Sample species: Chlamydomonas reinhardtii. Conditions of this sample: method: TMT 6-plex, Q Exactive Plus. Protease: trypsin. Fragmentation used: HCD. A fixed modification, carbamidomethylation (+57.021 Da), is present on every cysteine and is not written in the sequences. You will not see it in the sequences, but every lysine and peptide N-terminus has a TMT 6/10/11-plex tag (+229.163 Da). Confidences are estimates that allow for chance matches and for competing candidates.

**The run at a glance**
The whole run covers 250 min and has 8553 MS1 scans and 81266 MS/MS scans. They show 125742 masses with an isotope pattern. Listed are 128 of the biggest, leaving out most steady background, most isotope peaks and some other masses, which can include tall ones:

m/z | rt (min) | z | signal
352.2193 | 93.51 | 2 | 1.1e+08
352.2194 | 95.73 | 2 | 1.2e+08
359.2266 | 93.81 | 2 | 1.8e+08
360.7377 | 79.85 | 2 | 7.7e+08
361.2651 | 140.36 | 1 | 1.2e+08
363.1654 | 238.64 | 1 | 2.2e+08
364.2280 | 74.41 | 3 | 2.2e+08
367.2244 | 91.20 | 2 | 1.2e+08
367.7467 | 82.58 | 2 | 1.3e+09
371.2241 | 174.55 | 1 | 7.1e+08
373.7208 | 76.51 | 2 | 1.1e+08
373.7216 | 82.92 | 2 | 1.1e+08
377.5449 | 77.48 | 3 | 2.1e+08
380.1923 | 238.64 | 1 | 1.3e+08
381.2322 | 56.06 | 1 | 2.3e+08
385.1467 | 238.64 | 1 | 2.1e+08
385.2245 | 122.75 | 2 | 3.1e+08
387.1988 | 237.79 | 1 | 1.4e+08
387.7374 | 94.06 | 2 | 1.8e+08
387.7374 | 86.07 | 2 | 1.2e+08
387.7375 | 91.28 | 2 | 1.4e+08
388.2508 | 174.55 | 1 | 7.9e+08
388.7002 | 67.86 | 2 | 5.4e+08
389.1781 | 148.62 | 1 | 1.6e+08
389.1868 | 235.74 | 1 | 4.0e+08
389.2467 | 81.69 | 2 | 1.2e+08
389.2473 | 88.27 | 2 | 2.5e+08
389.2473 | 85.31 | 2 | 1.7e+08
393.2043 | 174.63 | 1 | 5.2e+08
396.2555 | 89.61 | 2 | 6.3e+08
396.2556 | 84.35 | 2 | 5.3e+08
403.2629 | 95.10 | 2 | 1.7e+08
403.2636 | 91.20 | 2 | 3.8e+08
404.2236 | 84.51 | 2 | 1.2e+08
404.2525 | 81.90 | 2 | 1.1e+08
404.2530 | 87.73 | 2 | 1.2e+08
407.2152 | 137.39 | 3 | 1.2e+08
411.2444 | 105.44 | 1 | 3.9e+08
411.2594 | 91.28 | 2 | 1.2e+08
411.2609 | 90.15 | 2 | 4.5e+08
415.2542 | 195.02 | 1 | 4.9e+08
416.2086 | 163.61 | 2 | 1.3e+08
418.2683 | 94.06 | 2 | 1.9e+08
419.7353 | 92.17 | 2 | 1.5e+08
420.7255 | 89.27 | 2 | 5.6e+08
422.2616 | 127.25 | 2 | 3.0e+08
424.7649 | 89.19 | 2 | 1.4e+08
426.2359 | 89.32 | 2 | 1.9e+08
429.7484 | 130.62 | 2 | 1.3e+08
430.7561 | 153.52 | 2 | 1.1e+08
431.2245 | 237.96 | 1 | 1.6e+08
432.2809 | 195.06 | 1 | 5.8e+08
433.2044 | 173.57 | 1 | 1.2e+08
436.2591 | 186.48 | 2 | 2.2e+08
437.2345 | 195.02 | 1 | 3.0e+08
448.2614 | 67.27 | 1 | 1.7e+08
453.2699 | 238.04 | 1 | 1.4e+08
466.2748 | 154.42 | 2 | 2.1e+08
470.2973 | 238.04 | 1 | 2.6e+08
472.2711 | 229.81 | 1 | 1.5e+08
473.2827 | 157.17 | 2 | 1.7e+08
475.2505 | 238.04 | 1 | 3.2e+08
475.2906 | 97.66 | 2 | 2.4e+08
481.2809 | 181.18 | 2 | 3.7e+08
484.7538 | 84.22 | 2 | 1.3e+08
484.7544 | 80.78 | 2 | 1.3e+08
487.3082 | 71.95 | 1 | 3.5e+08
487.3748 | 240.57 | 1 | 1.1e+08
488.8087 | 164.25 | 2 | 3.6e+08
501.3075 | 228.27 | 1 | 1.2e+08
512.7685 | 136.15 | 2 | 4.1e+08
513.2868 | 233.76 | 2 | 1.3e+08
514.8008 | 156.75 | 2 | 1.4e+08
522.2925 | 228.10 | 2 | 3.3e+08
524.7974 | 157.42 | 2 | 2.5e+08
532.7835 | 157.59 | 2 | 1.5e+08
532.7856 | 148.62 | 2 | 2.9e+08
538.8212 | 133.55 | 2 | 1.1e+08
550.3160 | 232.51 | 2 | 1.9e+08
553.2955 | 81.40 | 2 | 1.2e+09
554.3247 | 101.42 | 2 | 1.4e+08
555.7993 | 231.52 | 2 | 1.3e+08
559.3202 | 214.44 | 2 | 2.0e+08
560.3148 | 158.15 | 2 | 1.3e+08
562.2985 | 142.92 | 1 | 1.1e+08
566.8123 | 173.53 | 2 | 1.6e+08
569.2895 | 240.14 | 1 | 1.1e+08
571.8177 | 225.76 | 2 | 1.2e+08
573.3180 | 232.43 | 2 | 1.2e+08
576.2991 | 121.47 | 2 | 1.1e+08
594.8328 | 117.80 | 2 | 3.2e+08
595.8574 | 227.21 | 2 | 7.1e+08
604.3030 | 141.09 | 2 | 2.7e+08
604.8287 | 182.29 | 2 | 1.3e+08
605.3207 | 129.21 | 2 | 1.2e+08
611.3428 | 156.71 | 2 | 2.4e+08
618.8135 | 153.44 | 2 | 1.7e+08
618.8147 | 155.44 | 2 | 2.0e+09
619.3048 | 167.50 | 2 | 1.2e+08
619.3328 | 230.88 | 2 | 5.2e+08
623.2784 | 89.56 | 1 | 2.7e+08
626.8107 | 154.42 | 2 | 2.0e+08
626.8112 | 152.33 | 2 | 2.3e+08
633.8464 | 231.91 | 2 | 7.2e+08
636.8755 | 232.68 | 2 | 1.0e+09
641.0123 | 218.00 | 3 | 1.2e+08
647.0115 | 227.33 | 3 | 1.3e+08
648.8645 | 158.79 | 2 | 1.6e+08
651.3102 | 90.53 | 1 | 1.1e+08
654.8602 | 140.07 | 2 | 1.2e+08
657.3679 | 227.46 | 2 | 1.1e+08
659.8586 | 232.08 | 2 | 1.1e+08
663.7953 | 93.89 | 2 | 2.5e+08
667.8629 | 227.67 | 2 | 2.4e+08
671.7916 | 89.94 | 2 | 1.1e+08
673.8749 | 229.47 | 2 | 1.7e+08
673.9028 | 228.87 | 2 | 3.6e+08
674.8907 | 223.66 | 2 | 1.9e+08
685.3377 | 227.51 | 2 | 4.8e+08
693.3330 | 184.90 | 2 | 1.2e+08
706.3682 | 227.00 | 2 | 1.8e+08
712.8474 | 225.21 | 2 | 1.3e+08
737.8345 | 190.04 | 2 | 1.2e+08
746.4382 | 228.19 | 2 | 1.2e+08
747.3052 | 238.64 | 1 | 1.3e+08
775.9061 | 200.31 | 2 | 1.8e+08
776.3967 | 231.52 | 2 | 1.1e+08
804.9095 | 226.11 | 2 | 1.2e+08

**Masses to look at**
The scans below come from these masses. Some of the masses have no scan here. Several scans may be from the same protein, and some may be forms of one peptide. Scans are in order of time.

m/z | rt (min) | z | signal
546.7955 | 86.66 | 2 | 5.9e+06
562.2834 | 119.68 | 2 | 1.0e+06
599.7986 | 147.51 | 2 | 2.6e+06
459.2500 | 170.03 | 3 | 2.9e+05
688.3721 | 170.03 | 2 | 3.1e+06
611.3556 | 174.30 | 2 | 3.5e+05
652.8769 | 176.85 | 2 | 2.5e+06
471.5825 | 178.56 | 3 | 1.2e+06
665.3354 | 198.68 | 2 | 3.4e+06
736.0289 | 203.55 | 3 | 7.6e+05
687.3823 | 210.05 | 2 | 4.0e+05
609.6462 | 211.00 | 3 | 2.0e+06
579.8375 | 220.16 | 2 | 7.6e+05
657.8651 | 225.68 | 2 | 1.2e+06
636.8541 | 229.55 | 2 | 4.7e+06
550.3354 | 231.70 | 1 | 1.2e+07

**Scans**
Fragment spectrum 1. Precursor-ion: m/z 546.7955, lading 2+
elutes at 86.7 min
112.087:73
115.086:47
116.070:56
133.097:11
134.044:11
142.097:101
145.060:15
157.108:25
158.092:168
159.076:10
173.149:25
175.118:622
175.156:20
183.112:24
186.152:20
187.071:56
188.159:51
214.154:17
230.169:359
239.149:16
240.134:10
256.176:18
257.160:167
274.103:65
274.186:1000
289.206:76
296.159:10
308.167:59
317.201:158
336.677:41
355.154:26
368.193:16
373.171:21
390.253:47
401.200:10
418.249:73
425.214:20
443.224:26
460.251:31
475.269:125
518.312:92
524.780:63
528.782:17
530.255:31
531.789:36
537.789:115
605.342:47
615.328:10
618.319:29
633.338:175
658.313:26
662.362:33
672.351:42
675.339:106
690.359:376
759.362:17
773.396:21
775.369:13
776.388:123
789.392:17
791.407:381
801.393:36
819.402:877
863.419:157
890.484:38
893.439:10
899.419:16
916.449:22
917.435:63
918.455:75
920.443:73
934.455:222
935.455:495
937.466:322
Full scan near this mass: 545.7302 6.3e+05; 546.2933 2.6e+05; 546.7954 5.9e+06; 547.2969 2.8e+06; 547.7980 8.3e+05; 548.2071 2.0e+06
Plausible peptides:
  STGASGEVR | 0.99
What each peak is: imm. R-17 (112.087); internal-SG (145.060); y1-18 (157.108); y1-17 (158.092); internal-TG (159.076); y1 (175.118); internal-GE (187.071); intact tag (230.169); y2-18 (256.176); y2-17 (257.160); internal-SGE (274.103); y2 (274.186); a1 (289.206); b1 (317.201); internal-SGEV (373.171); a2 (390.253); b2 (418.249); y4-17 (443.224); y4 (460.251); b3 (475.269); y5-17 (530.255); parent-18^2 (537.789); a5 (605.342); b5-18 (615.328); y6 (618.319); b5 (633.338); y7-17 (658.313); a6 (662.362); b6-18 (672.351); y7 (675.339); b6 (690.359); y8-17 (759.362); y8 (776.388); a7 (791.407); b7-18 (801.393); b7 (819.402)

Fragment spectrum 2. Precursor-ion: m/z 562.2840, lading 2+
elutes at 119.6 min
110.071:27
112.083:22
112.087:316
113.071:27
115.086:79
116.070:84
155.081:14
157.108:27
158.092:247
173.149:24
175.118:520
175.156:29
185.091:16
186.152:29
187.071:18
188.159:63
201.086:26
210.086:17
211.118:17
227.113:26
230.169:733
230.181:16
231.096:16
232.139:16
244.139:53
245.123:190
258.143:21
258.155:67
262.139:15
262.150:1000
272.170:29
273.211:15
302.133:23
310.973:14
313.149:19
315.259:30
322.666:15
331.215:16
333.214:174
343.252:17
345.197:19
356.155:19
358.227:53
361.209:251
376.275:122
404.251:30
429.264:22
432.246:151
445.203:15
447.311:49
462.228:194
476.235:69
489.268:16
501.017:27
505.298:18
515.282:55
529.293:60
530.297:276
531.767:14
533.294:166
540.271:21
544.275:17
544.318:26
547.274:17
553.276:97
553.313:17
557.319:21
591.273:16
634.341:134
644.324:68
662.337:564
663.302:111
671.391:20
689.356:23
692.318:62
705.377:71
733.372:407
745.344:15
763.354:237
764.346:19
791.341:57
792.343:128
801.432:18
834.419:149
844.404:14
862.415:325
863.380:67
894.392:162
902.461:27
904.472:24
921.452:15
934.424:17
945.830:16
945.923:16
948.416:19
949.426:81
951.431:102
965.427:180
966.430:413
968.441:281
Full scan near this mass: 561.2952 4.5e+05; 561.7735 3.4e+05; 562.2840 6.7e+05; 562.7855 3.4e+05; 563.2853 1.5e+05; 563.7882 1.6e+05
Plausible peptides:
  MATEAESR | 0.99
What each peak is: imm. R-17 (112.087); y1-18 (157.108); y1-17 (158.092); y1 (175.118); internal-EA (201.086); intact tag (230.169); internal-TE (231.096); y2-18 (244.139); y2-17 (245.123); y2 (262.150); internal-ATE (302.133); a1 (333.214); b1 (361.209); a2 (404.251); b2 (432.246); y4-17 (445.203); y4 (462.228); a3 (505.298); b3-18 (515.282); b3 (533.294); parent-18^2 (553.276); y5 (591.273); a4 (634.341); b4-18 (644.324); b4 (662.337); y6 (692.318); a5 (705.377); b5 (733.372); y7-18 (745.344); y7 (763.354); a6 (834.419); b6-18 (844.404); b6 (862.415)

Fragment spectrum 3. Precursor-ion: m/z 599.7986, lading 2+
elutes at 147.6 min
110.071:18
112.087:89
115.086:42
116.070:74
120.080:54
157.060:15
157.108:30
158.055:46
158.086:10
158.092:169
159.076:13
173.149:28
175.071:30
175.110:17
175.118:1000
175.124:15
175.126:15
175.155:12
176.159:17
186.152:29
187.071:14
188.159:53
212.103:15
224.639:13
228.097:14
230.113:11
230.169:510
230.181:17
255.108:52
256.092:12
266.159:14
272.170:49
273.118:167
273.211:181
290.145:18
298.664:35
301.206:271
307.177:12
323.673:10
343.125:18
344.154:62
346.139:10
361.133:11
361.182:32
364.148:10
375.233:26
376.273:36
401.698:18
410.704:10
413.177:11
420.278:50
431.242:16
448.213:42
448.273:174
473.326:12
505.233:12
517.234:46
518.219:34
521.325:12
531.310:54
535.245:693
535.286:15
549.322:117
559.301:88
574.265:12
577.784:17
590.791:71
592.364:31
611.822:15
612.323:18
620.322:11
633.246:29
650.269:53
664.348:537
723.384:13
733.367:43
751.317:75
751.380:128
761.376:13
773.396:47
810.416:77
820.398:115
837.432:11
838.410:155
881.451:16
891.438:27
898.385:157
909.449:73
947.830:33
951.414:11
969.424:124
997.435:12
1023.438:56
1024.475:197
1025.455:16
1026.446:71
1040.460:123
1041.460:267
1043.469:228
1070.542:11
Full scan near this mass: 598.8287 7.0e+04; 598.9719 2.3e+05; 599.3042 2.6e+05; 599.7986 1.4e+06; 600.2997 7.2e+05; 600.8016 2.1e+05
Plausible peptides:
  AFTDSSADR | 0.99
What each peak is: imm. R-17 (112.087); imm. F (120.080); internal-SS-18 (157.060); y1-18 (157.108); y1-17 (158.092); internal-SA (159.076); internal-SS (175.071); y1 (175.118); internal-AD (187.071); intact tag (230.169); y2-17 (273.118); a1 (273.211); y2 (290.145); b1 (301.206); y3-17 (344.154); internal-FTD-18 (346.139); internal-DSSA (361.133); y3 (361.182); internal-FTD (364.148); a2 (420.278); y4 (448.213); b2 (448.273); y5-18 (517.234); y5-17 (518.219); a3 (521.325); b3-18 (531.310); y5 (535.245); b3 (549.322); parent-18^2 (590.791); y6-17 (633.246); y6 (650.269); b4 (664.348); a5 (723.384); b5-18 (733.367); y7 (751.317); b5 (751.380); a6 (810.416); b6-18 (820.398); b6 (838.410); a7 (881.451); b7-18 (891.438); y8 (898.385); b7 (909.449); b8 (1024.475)

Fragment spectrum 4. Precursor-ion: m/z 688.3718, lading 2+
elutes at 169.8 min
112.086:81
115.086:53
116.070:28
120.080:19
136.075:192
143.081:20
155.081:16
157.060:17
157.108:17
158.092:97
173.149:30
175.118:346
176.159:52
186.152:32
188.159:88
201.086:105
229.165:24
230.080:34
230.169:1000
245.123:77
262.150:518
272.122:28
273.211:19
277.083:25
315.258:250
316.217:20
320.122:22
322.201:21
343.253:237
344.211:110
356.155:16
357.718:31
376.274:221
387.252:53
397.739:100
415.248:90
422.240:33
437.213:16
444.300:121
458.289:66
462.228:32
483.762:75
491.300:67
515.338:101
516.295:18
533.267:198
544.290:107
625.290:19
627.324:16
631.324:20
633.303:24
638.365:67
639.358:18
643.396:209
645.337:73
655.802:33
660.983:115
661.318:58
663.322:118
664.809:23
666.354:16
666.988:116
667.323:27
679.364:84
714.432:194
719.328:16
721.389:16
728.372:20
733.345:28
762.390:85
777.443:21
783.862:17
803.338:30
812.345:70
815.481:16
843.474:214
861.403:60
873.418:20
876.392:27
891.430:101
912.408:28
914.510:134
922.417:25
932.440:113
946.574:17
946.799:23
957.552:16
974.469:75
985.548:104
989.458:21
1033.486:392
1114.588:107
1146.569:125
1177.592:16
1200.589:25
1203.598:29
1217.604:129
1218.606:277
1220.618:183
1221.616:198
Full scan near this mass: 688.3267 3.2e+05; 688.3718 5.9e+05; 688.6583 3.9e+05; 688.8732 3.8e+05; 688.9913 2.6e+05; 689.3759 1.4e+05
Plausible peptides:
  ITAQAEAAESR | 0.99
What each peak is: imm. R-17 (112.086); internal-AA-28 (115.086); internal-AA (143.081); y1-18 (157.108); y1-17 (158.092); y1 (175.118); internal-AE (201.086); intact tag (230.169); y2-17 (245.123); y2 (262.150); internal-AEA (272.122); a1 (315.258); b1 (343.253); b2 (444.300); y4 (462.228); b3 (515.338); y5 (533.267); b4 (643.396); parent-18^2 (679.364); b5 (714.432); y7 (733.345); a6 (815.481); b6 (843.474); y8 (861.403); b7 (914.510); y9 (932.440); a8 (957.552); b8 (985.548); y10 (1033.486); b9 (1114.588)

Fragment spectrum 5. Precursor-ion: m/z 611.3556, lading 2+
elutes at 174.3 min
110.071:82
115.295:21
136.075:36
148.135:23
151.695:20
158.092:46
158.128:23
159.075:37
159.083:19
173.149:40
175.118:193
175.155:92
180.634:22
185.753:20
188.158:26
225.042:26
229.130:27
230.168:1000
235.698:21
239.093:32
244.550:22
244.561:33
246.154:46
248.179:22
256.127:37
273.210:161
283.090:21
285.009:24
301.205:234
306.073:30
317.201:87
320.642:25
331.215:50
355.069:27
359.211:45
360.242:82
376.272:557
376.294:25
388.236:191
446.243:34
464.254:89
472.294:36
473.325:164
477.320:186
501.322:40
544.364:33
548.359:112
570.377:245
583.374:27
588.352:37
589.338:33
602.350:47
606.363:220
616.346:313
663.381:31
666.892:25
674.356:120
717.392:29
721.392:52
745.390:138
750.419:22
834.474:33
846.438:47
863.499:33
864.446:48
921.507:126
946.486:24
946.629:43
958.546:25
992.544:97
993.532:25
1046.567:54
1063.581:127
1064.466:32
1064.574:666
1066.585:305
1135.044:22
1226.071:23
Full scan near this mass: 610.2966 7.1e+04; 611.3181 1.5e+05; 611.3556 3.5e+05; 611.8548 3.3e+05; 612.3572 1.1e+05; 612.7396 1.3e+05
Plausible peptides:
  ASLDETK | 0.98
What each peak is: intact tag (230.168); a1 (273.210); b1 (301.205); a2 (360.242); y1 (376.272); b2 (388.236); a3 (473.325); y2 (477.320); b3 (501.322); y3-18 (588.352); y3-17 (589.338); parent-18^2 (602.350); y3 (606.363); b4 (616.346); a5 (717.392); y4 (721.392); b5 (745.390); y5 (834.474); b6 (846.438); y6 (921.507)

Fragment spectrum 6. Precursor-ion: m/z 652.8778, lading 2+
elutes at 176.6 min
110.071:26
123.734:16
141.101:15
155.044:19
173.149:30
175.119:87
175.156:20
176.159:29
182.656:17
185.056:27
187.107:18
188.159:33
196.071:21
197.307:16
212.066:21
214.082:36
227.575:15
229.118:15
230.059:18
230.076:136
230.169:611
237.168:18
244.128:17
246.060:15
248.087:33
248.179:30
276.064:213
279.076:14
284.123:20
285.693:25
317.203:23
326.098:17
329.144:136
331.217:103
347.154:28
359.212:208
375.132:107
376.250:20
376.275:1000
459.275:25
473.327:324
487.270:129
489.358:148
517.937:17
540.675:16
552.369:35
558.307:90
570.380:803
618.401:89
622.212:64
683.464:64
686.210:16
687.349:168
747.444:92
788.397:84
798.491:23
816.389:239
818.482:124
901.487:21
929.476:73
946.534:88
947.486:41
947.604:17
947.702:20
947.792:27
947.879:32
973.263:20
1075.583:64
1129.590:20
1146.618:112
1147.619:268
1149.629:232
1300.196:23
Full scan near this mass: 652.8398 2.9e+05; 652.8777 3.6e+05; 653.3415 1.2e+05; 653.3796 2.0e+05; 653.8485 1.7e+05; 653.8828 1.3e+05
Plausible peptides:
  EQAEELK | 0.99
What each peak is: intact tag (230.169); internal-QAE (329.144); a1 (331.217); b1 (359.212); y1 (376.275); a2 (459.275); b2 (487.270); y2 (489.358); b3 (558.307); y3 (618.401); b4 (687.349); y4 (747.444); a5 (788.397); b5 (816.389); y5 (818.482); b6 (929.476); y6 (946.534)

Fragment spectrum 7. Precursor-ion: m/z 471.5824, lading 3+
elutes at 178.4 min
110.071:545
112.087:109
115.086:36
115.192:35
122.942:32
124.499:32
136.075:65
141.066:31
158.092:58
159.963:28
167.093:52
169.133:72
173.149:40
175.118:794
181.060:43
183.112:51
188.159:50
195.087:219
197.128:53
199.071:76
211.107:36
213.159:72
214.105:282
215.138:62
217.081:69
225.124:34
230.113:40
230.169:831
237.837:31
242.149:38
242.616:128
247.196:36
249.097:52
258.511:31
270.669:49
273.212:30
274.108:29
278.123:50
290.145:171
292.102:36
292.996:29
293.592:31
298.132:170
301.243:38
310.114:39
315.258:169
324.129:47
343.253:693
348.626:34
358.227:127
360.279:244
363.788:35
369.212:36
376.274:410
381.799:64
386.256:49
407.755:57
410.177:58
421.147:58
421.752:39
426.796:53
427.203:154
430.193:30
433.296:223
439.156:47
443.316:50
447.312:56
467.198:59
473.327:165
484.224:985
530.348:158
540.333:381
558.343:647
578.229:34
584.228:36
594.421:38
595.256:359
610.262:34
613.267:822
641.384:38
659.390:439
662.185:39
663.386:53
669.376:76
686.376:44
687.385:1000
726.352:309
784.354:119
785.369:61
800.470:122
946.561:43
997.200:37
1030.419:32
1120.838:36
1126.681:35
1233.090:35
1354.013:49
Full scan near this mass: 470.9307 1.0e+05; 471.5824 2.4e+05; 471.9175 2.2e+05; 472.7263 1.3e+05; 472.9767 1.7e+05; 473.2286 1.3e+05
Plausible peptides:
  LQSELEGHDR | 0.99
What each peak is: imm. H (110.071); imm. R-17 (112.087); y1-17 (158.092); internal-GH-28 (167.093); y1 (175.118); internal-GH (195.087); internal-SE-18 (199.071); y3^2 (214.105); internal-SE (217.081); intact tag (230.169); y4^2 (242.616); y2 (290.145); y5-18^2 (298.132); internal-GHD (310.114); a1 (315.258); internal-EGH (324.129); b1 (343.253); y3-17 (410.177); y3 (427.203); internal-EGHD (439.156); a2 (443.316); y4-17 (467.198); y4 (484.224); a3 (530.348); b3-18 (540.333); b3 (558.343); y5-18 (595.256); y5 (613.267); a4 (659.390); b4-18 (669.376); b4 (687.385); y6 (726.352); b5 (800.470)

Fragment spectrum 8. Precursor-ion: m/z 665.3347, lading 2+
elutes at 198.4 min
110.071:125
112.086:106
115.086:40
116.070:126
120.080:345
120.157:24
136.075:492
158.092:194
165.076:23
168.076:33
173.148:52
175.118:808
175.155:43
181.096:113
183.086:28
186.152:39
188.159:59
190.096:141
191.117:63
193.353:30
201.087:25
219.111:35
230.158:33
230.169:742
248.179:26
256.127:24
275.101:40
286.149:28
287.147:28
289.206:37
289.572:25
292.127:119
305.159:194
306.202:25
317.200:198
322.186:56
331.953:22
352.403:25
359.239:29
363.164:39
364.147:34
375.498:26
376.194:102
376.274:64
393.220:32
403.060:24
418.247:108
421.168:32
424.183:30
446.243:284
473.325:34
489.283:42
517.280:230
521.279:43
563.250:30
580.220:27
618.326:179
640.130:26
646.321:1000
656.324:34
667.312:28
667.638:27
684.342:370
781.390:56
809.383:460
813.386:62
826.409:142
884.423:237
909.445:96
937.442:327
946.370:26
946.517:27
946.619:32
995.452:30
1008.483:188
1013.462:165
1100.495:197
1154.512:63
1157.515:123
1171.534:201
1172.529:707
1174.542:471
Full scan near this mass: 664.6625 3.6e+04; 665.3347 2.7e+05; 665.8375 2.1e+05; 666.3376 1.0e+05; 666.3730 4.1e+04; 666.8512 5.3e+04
Plausible peptides:
  SEAEYQAFR | 0.99
What each peak is: imm. R-17 (112.086); imm. F (120.080); imm. Y (136.075); y1-17 (158.092); y1 (175.118); internal-AF-28 (191.117); internal-EA (201.087); internal-AF (219.111); intact tag (230.169); a1 (289.206); internal-YQ (292.127); y2-17 (305.159); b1 (317.200); y2 (322.186); internal-YQA (363.164); internal-AEY (364.147); y3-17 (376.194); y3 (393.220); a2 (418.247); internal-EYQ (421.168); b2 (446.243); a3 (489.283); b3 (517.280); y4 (521.279); a4 (618.326); b4 (646.321); parent-18^2 (656.324); y5-17 (667.312); y5 (684.342); a5 (781.390); b5 (809.383); y6 (813.386); y7 (884.423); a6 (909.445); b6 (937.442); y8-18 (995.452); b7 (1008.483); y8 (1013.462)

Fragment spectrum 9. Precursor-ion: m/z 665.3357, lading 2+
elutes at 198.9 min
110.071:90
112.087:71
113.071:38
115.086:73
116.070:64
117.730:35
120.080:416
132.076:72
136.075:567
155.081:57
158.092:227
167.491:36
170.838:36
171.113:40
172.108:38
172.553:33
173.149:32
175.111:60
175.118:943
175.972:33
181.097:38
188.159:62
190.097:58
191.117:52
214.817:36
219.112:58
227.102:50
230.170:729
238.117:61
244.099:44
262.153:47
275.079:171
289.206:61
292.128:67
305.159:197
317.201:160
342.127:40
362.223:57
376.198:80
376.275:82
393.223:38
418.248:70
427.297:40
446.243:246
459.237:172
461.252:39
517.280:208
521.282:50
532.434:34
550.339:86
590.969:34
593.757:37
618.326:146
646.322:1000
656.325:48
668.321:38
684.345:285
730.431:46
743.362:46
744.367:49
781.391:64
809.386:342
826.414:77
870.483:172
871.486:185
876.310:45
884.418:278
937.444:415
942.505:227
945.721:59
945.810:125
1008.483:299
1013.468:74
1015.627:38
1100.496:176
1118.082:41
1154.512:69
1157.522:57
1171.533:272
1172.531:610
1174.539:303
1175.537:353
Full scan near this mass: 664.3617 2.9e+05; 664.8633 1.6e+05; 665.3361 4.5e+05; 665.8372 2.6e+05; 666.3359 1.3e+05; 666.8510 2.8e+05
The same precursor as scan 8. The peaks in common include that scan's b6, b7, y1, y3, y4, y5, y7 and y8.
Plausible peptides:
  SEAEYQAFR | 0.99
What each peak is: imm. R-17 (112.087); imm. F (120.080); imm. Y (136.075); y1-17 (158.092); y1 (175.118); internal-AF-28 (191.117); internal-AF (219.112); intact tag (230.170); a1 (289.206); internal-YQ (292.128); y2-17 (305.159); b1 (317.201); y3-17 (376.198); y3 (393.223); a2 (418.248); b2 (446.243); b3 (517.280); y4 (521.282); a4 (618.326); b4 (646.322); parent-18^2 (656.325); y5 (684.345); a5 (781.391); b5 (809.386); y7 (884.418); b6 (937.444); b7 (1008.483); y8 (1013.468)

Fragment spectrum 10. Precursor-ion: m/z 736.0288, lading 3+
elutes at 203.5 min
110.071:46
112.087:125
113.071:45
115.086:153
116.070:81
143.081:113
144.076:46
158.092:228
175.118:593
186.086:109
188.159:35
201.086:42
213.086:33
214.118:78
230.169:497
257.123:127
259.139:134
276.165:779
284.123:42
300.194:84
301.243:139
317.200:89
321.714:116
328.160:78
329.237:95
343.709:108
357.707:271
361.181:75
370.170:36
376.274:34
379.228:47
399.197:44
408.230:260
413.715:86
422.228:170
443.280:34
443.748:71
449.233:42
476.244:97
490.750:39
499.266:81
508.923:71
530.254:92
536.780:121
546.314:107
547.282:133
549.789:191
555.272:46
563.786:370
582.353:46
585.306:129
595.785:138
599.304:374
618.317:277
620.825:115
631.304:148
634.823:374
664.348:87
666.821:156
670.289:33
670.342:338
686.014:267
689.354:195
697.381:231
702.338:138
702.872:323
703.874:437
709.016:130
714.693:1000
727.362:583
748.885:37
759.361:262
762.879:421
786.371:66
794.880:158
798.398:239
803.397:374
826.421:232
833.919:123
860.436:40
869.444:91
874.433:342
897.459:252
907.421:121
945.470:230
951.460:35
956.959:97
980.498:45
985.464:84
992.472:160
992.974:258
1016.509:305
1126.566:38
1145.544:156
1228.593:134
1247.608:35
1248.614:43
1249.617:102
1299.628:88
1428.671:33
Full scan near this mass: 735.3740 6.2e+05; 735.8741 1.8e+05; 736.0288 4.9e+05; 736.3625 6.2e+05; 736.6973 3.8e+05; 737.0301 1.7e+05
Plausible peptides:
  VGGRDEAM[+15.9949]EAAANAAAAETR | 0.99
What each peak is: imm. R-17 (112.087); internal-AA-28 (115.086); internal-AA (143.081); y1-17 (158.092); y1 (175.118); internal-AN (186.086); internal-EA (201.086); internal-AAA (214.118); intact tag (230.169); internal-AAN (257.123); y2-17 (259.139); y2 (276.165); b4^2 (300.194); a1 (301.243); internal-AAAN (328.160); b1 (329.237); b5^2 (357.707); b6-17^2 (413.715); b6^2 (422.228); b3 (443.280); b7-17^2 (449.233); y4 (476.244); y5-17 (530.254); y5 (547.282); b4-17 (582.353); b9^2 (595.785); y6 (618.317); b10^2 (631.304); b11^2 (666.821); y7 (689.354); b5-17 (697.381); b12^2 (702.338); parent-64^3 (714.693); b13^2 (759.361); y8-17 (786.371); b14^2 (794.880); y8 (803.397); b6-17 (826.421); y9 (874.433); b7-17 (897.459); y10 (945.470); b18-18^2 (956.959); y11 (1016.509); b9-64 (1126.566); y12 (1145.544); y13-64 (1228.593); y14-64 (1299.628); y15-64 (1428.671)

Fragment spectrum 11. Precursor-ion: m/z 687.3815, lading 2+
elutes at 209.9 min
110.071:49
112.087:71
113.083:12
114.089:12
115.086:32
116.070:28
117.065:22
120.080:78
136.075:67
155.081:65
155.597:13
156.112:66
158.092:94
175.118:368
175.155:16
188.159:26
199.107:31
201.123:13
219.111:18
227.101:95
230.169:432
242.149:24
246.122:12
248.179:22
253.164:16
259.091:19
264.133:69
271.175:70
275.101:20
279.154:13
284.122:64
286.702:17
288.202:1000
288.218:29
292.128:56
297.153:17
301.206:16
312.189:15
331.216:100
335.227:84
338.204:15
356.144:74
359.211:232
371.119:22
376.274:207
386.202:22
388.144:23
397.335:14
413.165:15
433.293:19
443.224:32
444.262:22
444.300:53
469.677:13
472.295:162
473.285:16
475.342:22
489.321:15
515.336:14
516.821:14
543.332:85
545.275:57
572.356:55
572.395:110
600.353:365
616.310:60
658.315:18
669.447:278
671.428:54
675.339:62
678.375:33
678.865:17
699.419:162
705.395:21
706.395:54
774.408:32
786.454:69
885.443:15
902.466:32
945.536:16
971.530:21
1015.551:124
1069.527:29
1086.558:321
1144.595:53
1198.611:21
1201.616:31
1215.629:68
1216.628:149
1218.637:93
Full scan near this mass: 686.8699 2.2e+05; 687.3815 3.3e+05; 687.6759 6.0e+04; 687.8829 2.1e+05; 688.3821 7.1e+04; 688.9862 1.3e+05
Plausible peptides:
  ELQVSQGDLR | 0.99
What each peak is: imm. R-17 (112.087); y1-17 (158.092); y1 (175.118); intact tag (230.169); internal-LQ (242.149); y2-17 (271.175); y2 (288.202); a1 (331.216); b1 (359.211); y3-17 (386.202); internal-SQGD (388.144); y4-17 (443.224); a2 (444.300); b2 (472.295); a3 (572.356); b3 (600.353); y6-17 (658.315); a4 (671.428); y6 (675.339); parent-18^2 (678.375); parent-17^2 (678.865); b4 (699.419); y7 (774.408); b5 (786.454); y8-17 (885.443); y8 (902.466); b7 (971.530); y9 (1015.551); b8-17 (1069.527); b8 (1086.558)

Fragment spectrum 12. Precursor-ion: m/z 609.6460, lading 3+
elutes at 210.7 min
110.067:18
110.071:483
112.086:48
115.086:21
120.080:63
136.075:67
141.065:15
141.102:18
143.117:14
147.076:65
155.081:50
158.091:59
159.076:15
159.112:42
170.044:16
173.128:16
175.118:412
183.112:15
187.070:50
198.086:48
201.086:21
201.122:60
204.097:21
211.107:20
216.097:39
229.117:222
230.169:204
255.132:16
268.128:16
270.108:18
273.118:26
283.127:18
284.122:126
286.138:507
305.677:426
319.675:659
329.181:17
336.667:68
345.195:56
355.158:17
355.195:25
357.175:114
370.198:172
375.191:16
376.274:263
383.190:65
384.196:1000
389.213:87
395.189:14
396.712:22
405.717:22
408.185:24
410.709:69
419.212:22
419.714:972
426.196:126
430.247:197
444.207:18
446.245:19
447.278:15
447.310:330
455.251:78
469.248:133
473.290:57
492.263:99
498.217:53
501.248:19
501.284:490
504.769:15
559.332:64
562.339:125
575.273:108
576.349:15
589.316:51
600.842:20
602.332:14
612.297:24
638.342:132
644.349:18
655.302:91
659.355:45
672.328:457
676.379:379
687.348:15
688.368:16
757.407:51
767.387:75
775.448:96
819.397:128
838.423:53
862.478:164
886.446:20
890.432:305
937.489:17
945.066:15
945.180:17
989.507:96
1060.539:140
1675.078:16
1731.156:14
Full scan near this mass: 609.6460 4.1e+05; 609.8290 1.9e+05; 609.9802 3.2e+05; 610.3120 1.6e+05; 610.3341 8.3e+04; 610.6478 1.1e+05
Plausible peptides:
  AEAHEAVAFPGEVDR | 0.99
What each peak is: imm. H (110.071); imm. R-17 (112.086); imm. F (120.080); internal-PG (155.081); y1-17 (158.091); internal-GE-28 (159.076); y1 (175.118); internal-GE (187.070); internal-EA (201.086); internal-EV-28 (201.122); internal-EV-18 (211.107); internal-EV (229.117); intact tag (230.169); internal-GEV-18 (268.128); y2-17 (273.118); internal-PGE (284.122); internal-GEV (286.138); b4^2 (319.675); y6^2 (336.667); b5-18^2 (375.191); internal-PGEV (383.190); b5^2 (384.196); y3 (389.213); b6-18^2 (410.709); b6^2 (419.714); b2 (430.247); b7^2 (469.248); a3 (473.290); internal-PGEVD (498.217); b3 (501.284); b8^2 (504.769); y5 (575.273); b4 (638.342); y6-17 (655.302); y6 (672.328); b5 (767.387); y7 (819.397); b6 (838.423); y8 (890.432); b7 (937.489); y9 (989.507); y10 (1060.539)

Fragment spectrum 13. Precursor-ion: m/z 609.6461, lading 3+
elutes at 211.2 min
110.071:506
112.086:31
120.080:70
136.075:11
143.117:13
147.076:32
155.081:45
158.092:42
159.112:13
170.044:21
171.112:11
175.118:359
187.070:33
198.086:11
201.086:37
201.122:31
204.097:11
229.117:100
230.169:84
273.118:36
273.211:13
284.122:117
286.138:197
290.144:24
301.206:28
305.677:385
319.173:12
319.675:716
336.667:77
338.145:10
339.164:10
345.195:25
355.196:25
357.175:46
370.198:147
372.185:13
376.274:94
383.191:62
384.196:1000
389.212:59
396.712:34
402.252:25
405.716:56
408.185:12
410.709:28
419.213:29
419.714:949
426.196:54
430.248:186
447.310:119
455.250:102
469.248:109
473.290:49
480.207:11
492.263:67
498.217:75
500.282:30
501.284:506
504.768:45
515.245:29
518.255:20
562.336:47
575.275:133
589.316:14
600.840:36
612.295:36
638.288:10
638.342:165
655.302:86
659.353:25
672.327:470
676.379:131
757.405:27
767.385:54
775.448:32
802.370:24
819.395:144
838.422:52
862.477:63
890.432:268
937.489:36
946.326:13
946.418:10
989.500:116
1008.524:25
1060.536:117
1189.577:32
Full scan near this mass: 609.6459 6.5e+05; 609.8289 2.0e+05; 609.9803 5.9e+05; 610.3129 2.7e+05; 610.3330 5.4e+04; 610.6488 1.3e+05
The same precursor as scan 12. Shared peaks include scan 12's y3, y5, y6, y6^2, y7, y8, y9 and y10.
Plausible peptides:
  AEAHEAVAFPGEVDR | 0.99
What each peak is: imm. H (110.071); imm. R-17 (112.086); imm. F (120.080); internal-AV-28 (143.117); internal-PG (155.081); y1-17 (158.092); internal-AV (171.112); y1 (175.118); internal-GE (187.070); internal-EA (201.086); internal-EV-28 (201.122); internal-EV (229.117); intact tag (230.169); y2-17 (273.118); a1 (273.211); internal-PGE (284.122); internal-GEV (286.138); y2 (290.144); b1 (301.206); b4^2 (319.675); y6^2 (336.667); internal-EAH (338.145); y3-17 (372.185); internal-PGEV (383.191); b5^2 (384.196); y3 (389.212); a2 (402.252); b6-18^2 (410.709); b6^2 (419.714); b2 (430.248); b7^2 (469.248); a3 (473.290); internal-PGEVD (498.217); b3 (501.284); b8^2 (504.768); y4 (518.255); y5 (575.275); b4 (638.342); y6-17 (655.302); y6 (672.327); b5 (767.385); y7-17 (802.370); y7 (819.395); b6 (838.422); y8 (890.432); b7 (937.489); y9 (989.500); b8 (1008.524); y10 (1060.536); y11 (1189.577)

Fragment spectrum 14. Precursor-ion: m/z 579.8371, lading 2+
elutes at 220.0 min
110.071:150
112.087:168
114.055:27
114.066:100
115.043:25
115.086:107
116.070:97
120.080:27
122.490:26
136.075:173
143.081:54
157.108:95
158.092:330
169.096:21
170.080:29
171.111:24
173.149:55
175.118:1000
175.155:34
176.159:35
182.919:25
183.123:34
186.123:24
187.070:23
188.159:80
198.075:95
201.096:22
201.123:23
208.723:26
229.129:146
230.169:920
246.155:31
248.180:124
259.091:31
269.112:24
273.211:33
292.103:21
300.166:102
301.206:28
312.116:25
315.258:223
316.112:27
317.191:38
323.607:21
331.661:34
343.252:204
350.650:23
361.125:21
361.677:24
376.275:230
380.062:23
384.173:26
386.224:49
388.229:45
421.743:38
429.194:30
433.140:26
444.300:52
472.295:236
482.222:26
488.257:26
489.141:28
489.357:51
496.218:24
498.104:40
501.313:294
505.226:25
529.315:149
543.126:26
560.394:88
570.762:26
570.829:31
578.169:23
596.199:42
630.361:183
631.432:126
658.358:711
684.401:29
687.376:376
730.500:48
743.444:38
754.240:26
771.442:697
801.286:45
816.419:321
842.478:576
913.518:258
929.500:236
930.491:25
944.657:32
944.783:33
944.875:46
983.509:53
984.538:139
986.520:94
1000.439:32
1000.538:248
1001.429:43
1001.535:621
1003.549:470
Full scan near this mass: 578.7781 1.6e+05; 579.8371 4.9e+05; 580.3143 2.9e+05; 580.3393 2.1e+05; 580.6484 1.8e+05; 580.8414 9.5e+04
Plausible peptides:
  LEGELAAAR | 0.99
What each peak is: imm. R-17 (112.087); internal-AA-28 (115.086); internal-AA (143.081); y1-18 (157.108); y1-17 (158.092); y1 (175.118); internal-EG (187.070); y2-17 (229.129); intact tag (230.169); y2 (246.155); y3-17 (300.166); a1 (315.258); internal-EGE (316.112); y3 (317.191); b1 (343.252); y4 (388.229); internal-EGEL (429.194); a2 (444.300); b2 (472.295); y5 (501.313); b3 (529.315); parent-18^2 (570.829); a4 (630.361); b4 (658.358); y7 (687.376); a5 (743.444); b5 (771.442); y8 (816.419); b6 (842.478); b7 (913.518)

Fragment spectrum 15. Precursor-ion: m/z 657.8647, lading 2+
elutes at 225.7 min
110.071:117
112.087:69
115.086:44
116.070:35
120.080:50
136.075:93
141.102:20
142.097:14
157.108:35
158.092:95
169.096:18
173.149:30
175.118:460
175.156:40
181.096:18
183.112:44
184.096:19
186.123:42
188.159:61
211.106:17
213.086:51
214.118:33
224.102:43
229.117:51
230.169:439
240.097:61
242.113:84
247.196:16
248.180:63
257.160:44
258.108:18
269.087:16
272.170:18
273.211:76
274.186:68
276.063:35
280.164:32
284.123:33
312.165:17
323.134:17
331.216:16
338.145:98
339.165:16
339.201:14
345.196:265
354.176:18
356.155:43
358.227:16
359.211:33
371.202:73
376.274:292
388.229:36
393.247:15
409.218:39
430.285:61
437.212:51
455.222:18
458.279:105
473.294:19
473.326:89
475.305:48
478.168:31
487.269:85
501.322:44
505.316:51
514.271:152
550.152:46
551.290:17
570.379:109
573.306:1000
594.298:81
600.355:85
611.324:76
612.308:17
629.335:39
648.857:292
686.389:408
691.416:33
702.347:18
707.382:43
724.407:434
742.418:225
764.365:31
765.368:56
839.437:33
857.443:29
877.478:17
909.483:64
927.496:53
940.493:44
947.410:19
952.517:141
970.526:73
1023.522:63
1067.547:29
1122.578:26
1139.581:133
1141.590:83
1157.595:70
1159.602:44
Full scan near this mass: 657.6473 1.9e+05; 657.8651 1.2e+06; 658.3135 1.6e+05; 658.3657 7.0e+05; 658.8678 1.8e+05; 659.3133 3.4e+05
Plausible peptides:
  DLDLP[+15.9949]QNVR | 0.70
What each peak is: imm. R-17 (112.087); y1-18 (157.108); y1-17 (158.092); y1 (175.118); internal-NV-28 (186.123); internal-NV (214.118); internal-LD (229.117); intact tag (230.169); internal-P[+15.9949]Q (242.113); y2-17 (257.160); y2 (274.186); b1 (345.196); internal-P[+15.9949]QN (356.155); y3-17 (371.202); y3 (388.229); a2 (430.285); internal-P[+15.9949]QNV (455.222); b2 (458.279); b3 (573.306); y5-17 (612.308); y5 (629.335); parent-18^2 (648.857); b4 (686.389); y6 (742.418); y7-18 (839.437); y7 (857.443); b6-18 (909.483); b6 (927.496); y8-18 (952.517); y8 (970.526); b7-18 (1023.522)

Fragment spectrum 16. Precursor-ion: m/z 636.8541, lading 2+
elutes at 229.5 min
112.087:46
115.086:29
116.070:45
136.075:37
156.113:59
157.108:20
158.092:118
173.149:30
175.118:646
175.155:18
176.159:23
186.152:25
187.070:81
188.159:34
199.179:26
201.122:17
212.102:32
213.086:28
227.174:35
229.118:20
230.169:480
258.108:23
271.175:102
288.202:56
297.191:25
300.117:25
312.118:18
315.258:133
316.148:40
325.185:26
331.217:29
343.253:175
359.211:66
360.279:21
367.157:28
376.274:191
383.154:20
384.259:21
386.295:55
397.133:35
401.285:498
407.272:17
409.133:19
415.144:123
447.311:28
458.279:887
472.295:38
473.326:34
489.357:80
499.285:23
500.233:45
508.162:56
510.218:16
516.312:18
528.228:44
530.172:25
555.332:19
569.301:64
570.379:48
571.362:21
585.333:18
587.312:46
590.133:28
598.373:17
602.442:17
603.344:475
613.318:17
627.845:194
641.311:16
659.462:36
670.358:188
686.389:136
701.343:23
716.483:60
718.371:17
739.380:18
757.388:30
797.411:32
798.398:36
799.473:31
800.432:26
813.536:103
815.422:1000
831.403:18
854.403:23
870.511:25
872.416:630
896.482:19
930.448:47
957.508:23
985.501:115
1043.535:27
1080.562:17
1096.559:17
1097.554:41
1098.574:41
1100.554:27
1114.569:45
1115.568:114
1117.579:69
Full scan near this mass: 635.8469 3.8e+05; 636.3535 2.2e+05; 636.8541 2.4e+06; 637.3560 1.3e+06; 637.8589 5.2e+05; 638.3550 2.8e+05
Plausible peptides:
  LDPDSDILR | 0.99
What each peak is: imm. R-17 (112.087); y1-18 (157.108); y1-17 (158.092); y1 (175.118); internal-IL-28 (199.179); internal-DI-28 (201.122); internal-DP (213.086); internal-IL (227.174); internal-DI (229.118); intact tag (230.169); y2-17 (271.175); y2 (288.202); internal-PDS (300.117); a1 (315.258); internal-SDI (316.148); b1 (343.253); y3-17 (384.259); y3 (401.285); internal-DPDS (415.144); b2 (458.279); y4-17 (499.285); y4 (516.312); internal-PDSDI (528.228); b3 (555.332); y5-18 (585.333); y5 (603.344); parent-18^2 (627.845); internal-PDSDIL (641.311); b4 (670.358); y6-17 (701.343); y6 (718.371); b5-18 (739.380); b5 (757.388); y7-18 (797.411); y7-17 (798.398); y7 (815.422); b6-18 (854.403); b6 (872.416); y8 (930.448); a7 (957.508); b7 (985.501); b8 (1098.574)
Probable co-eluting peptide: EIVDLALDR (2+, m/z 636.87): b2 (472.295); b3 (571.362); b4 (686.389); b5 (799.473); b6 (870.511)

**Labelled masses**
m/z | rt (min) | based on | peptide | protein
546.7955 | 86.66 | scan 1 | STGASGEVR | Uncharacterized protein (A0A2K3DV21)
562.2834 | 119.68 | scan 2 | MATEAESR | Uncharacterized protein (A0A2K3DV21)
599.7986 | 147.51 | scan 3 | AFTDSSADR | Uncharacterized protein (A0A2K3DV21)
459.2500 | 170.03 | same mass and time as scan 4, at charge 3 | ITAQAEAAESR | Uncharacterized protein (A0A2K3DV21)
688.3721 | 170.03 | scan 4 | ITAQAEAAESR | Uncharacterized protein (A0A2K3DV21)
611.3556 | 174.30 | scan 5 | ASLDETK | PSBQ
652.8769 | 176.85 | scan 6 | EQAEELK | Uncharacterized protein (A0A2K3DV21)
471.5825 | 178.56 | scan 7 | LQSELEGHDR | Uncharacterized protein (A0A2K3DV21)
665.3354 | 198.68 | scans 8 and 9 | SEAEYQAFR | Uncharacterized protein (A0A2K3DV21)
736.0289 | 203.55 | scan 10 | VGGRDEAM[+15.9949]EAAANAAAAETR | Uncharacterized protein (A0A2K3DV21)
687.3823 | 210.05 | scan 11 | ELQVSQGDLR | Uncharacterized protein (A0A2K3DV21)
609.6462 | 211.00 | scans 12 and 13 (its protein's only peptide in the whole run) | AEAHEAVAFPGEVDR | glucose-6-phosphate 1-epimerase (A8ITZ0) (rests on one peptide)
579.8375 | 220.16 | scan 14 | LEGELAAAR | Uncharacterized protein (A0A2K3DV21)
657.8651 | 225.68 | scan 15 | DLDLP[+15.9949]QNVR (uncertain) | PSBQ, if the peptide is right
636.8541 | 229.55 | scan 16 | LDPDSDILR | Uncharacterized protein (A0A2K3DV21)
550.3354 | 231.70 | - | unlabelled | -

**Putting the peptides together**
- Scans 1, 2, 3, 4, 6, 7, 8, 9, 10, 11, 14 and 16: 11 peptides of Uncharacterized protein (CHLRE_03g143827v5, A0A2K3DV21). These scans cover residues 198-206, 836-844, 856-864, 965-972, 1001-1011, 1052-1058, 1120-1129, 1216-1235, 1267-1276, 1640-1648 and 1684-1692 of its 1706 residues.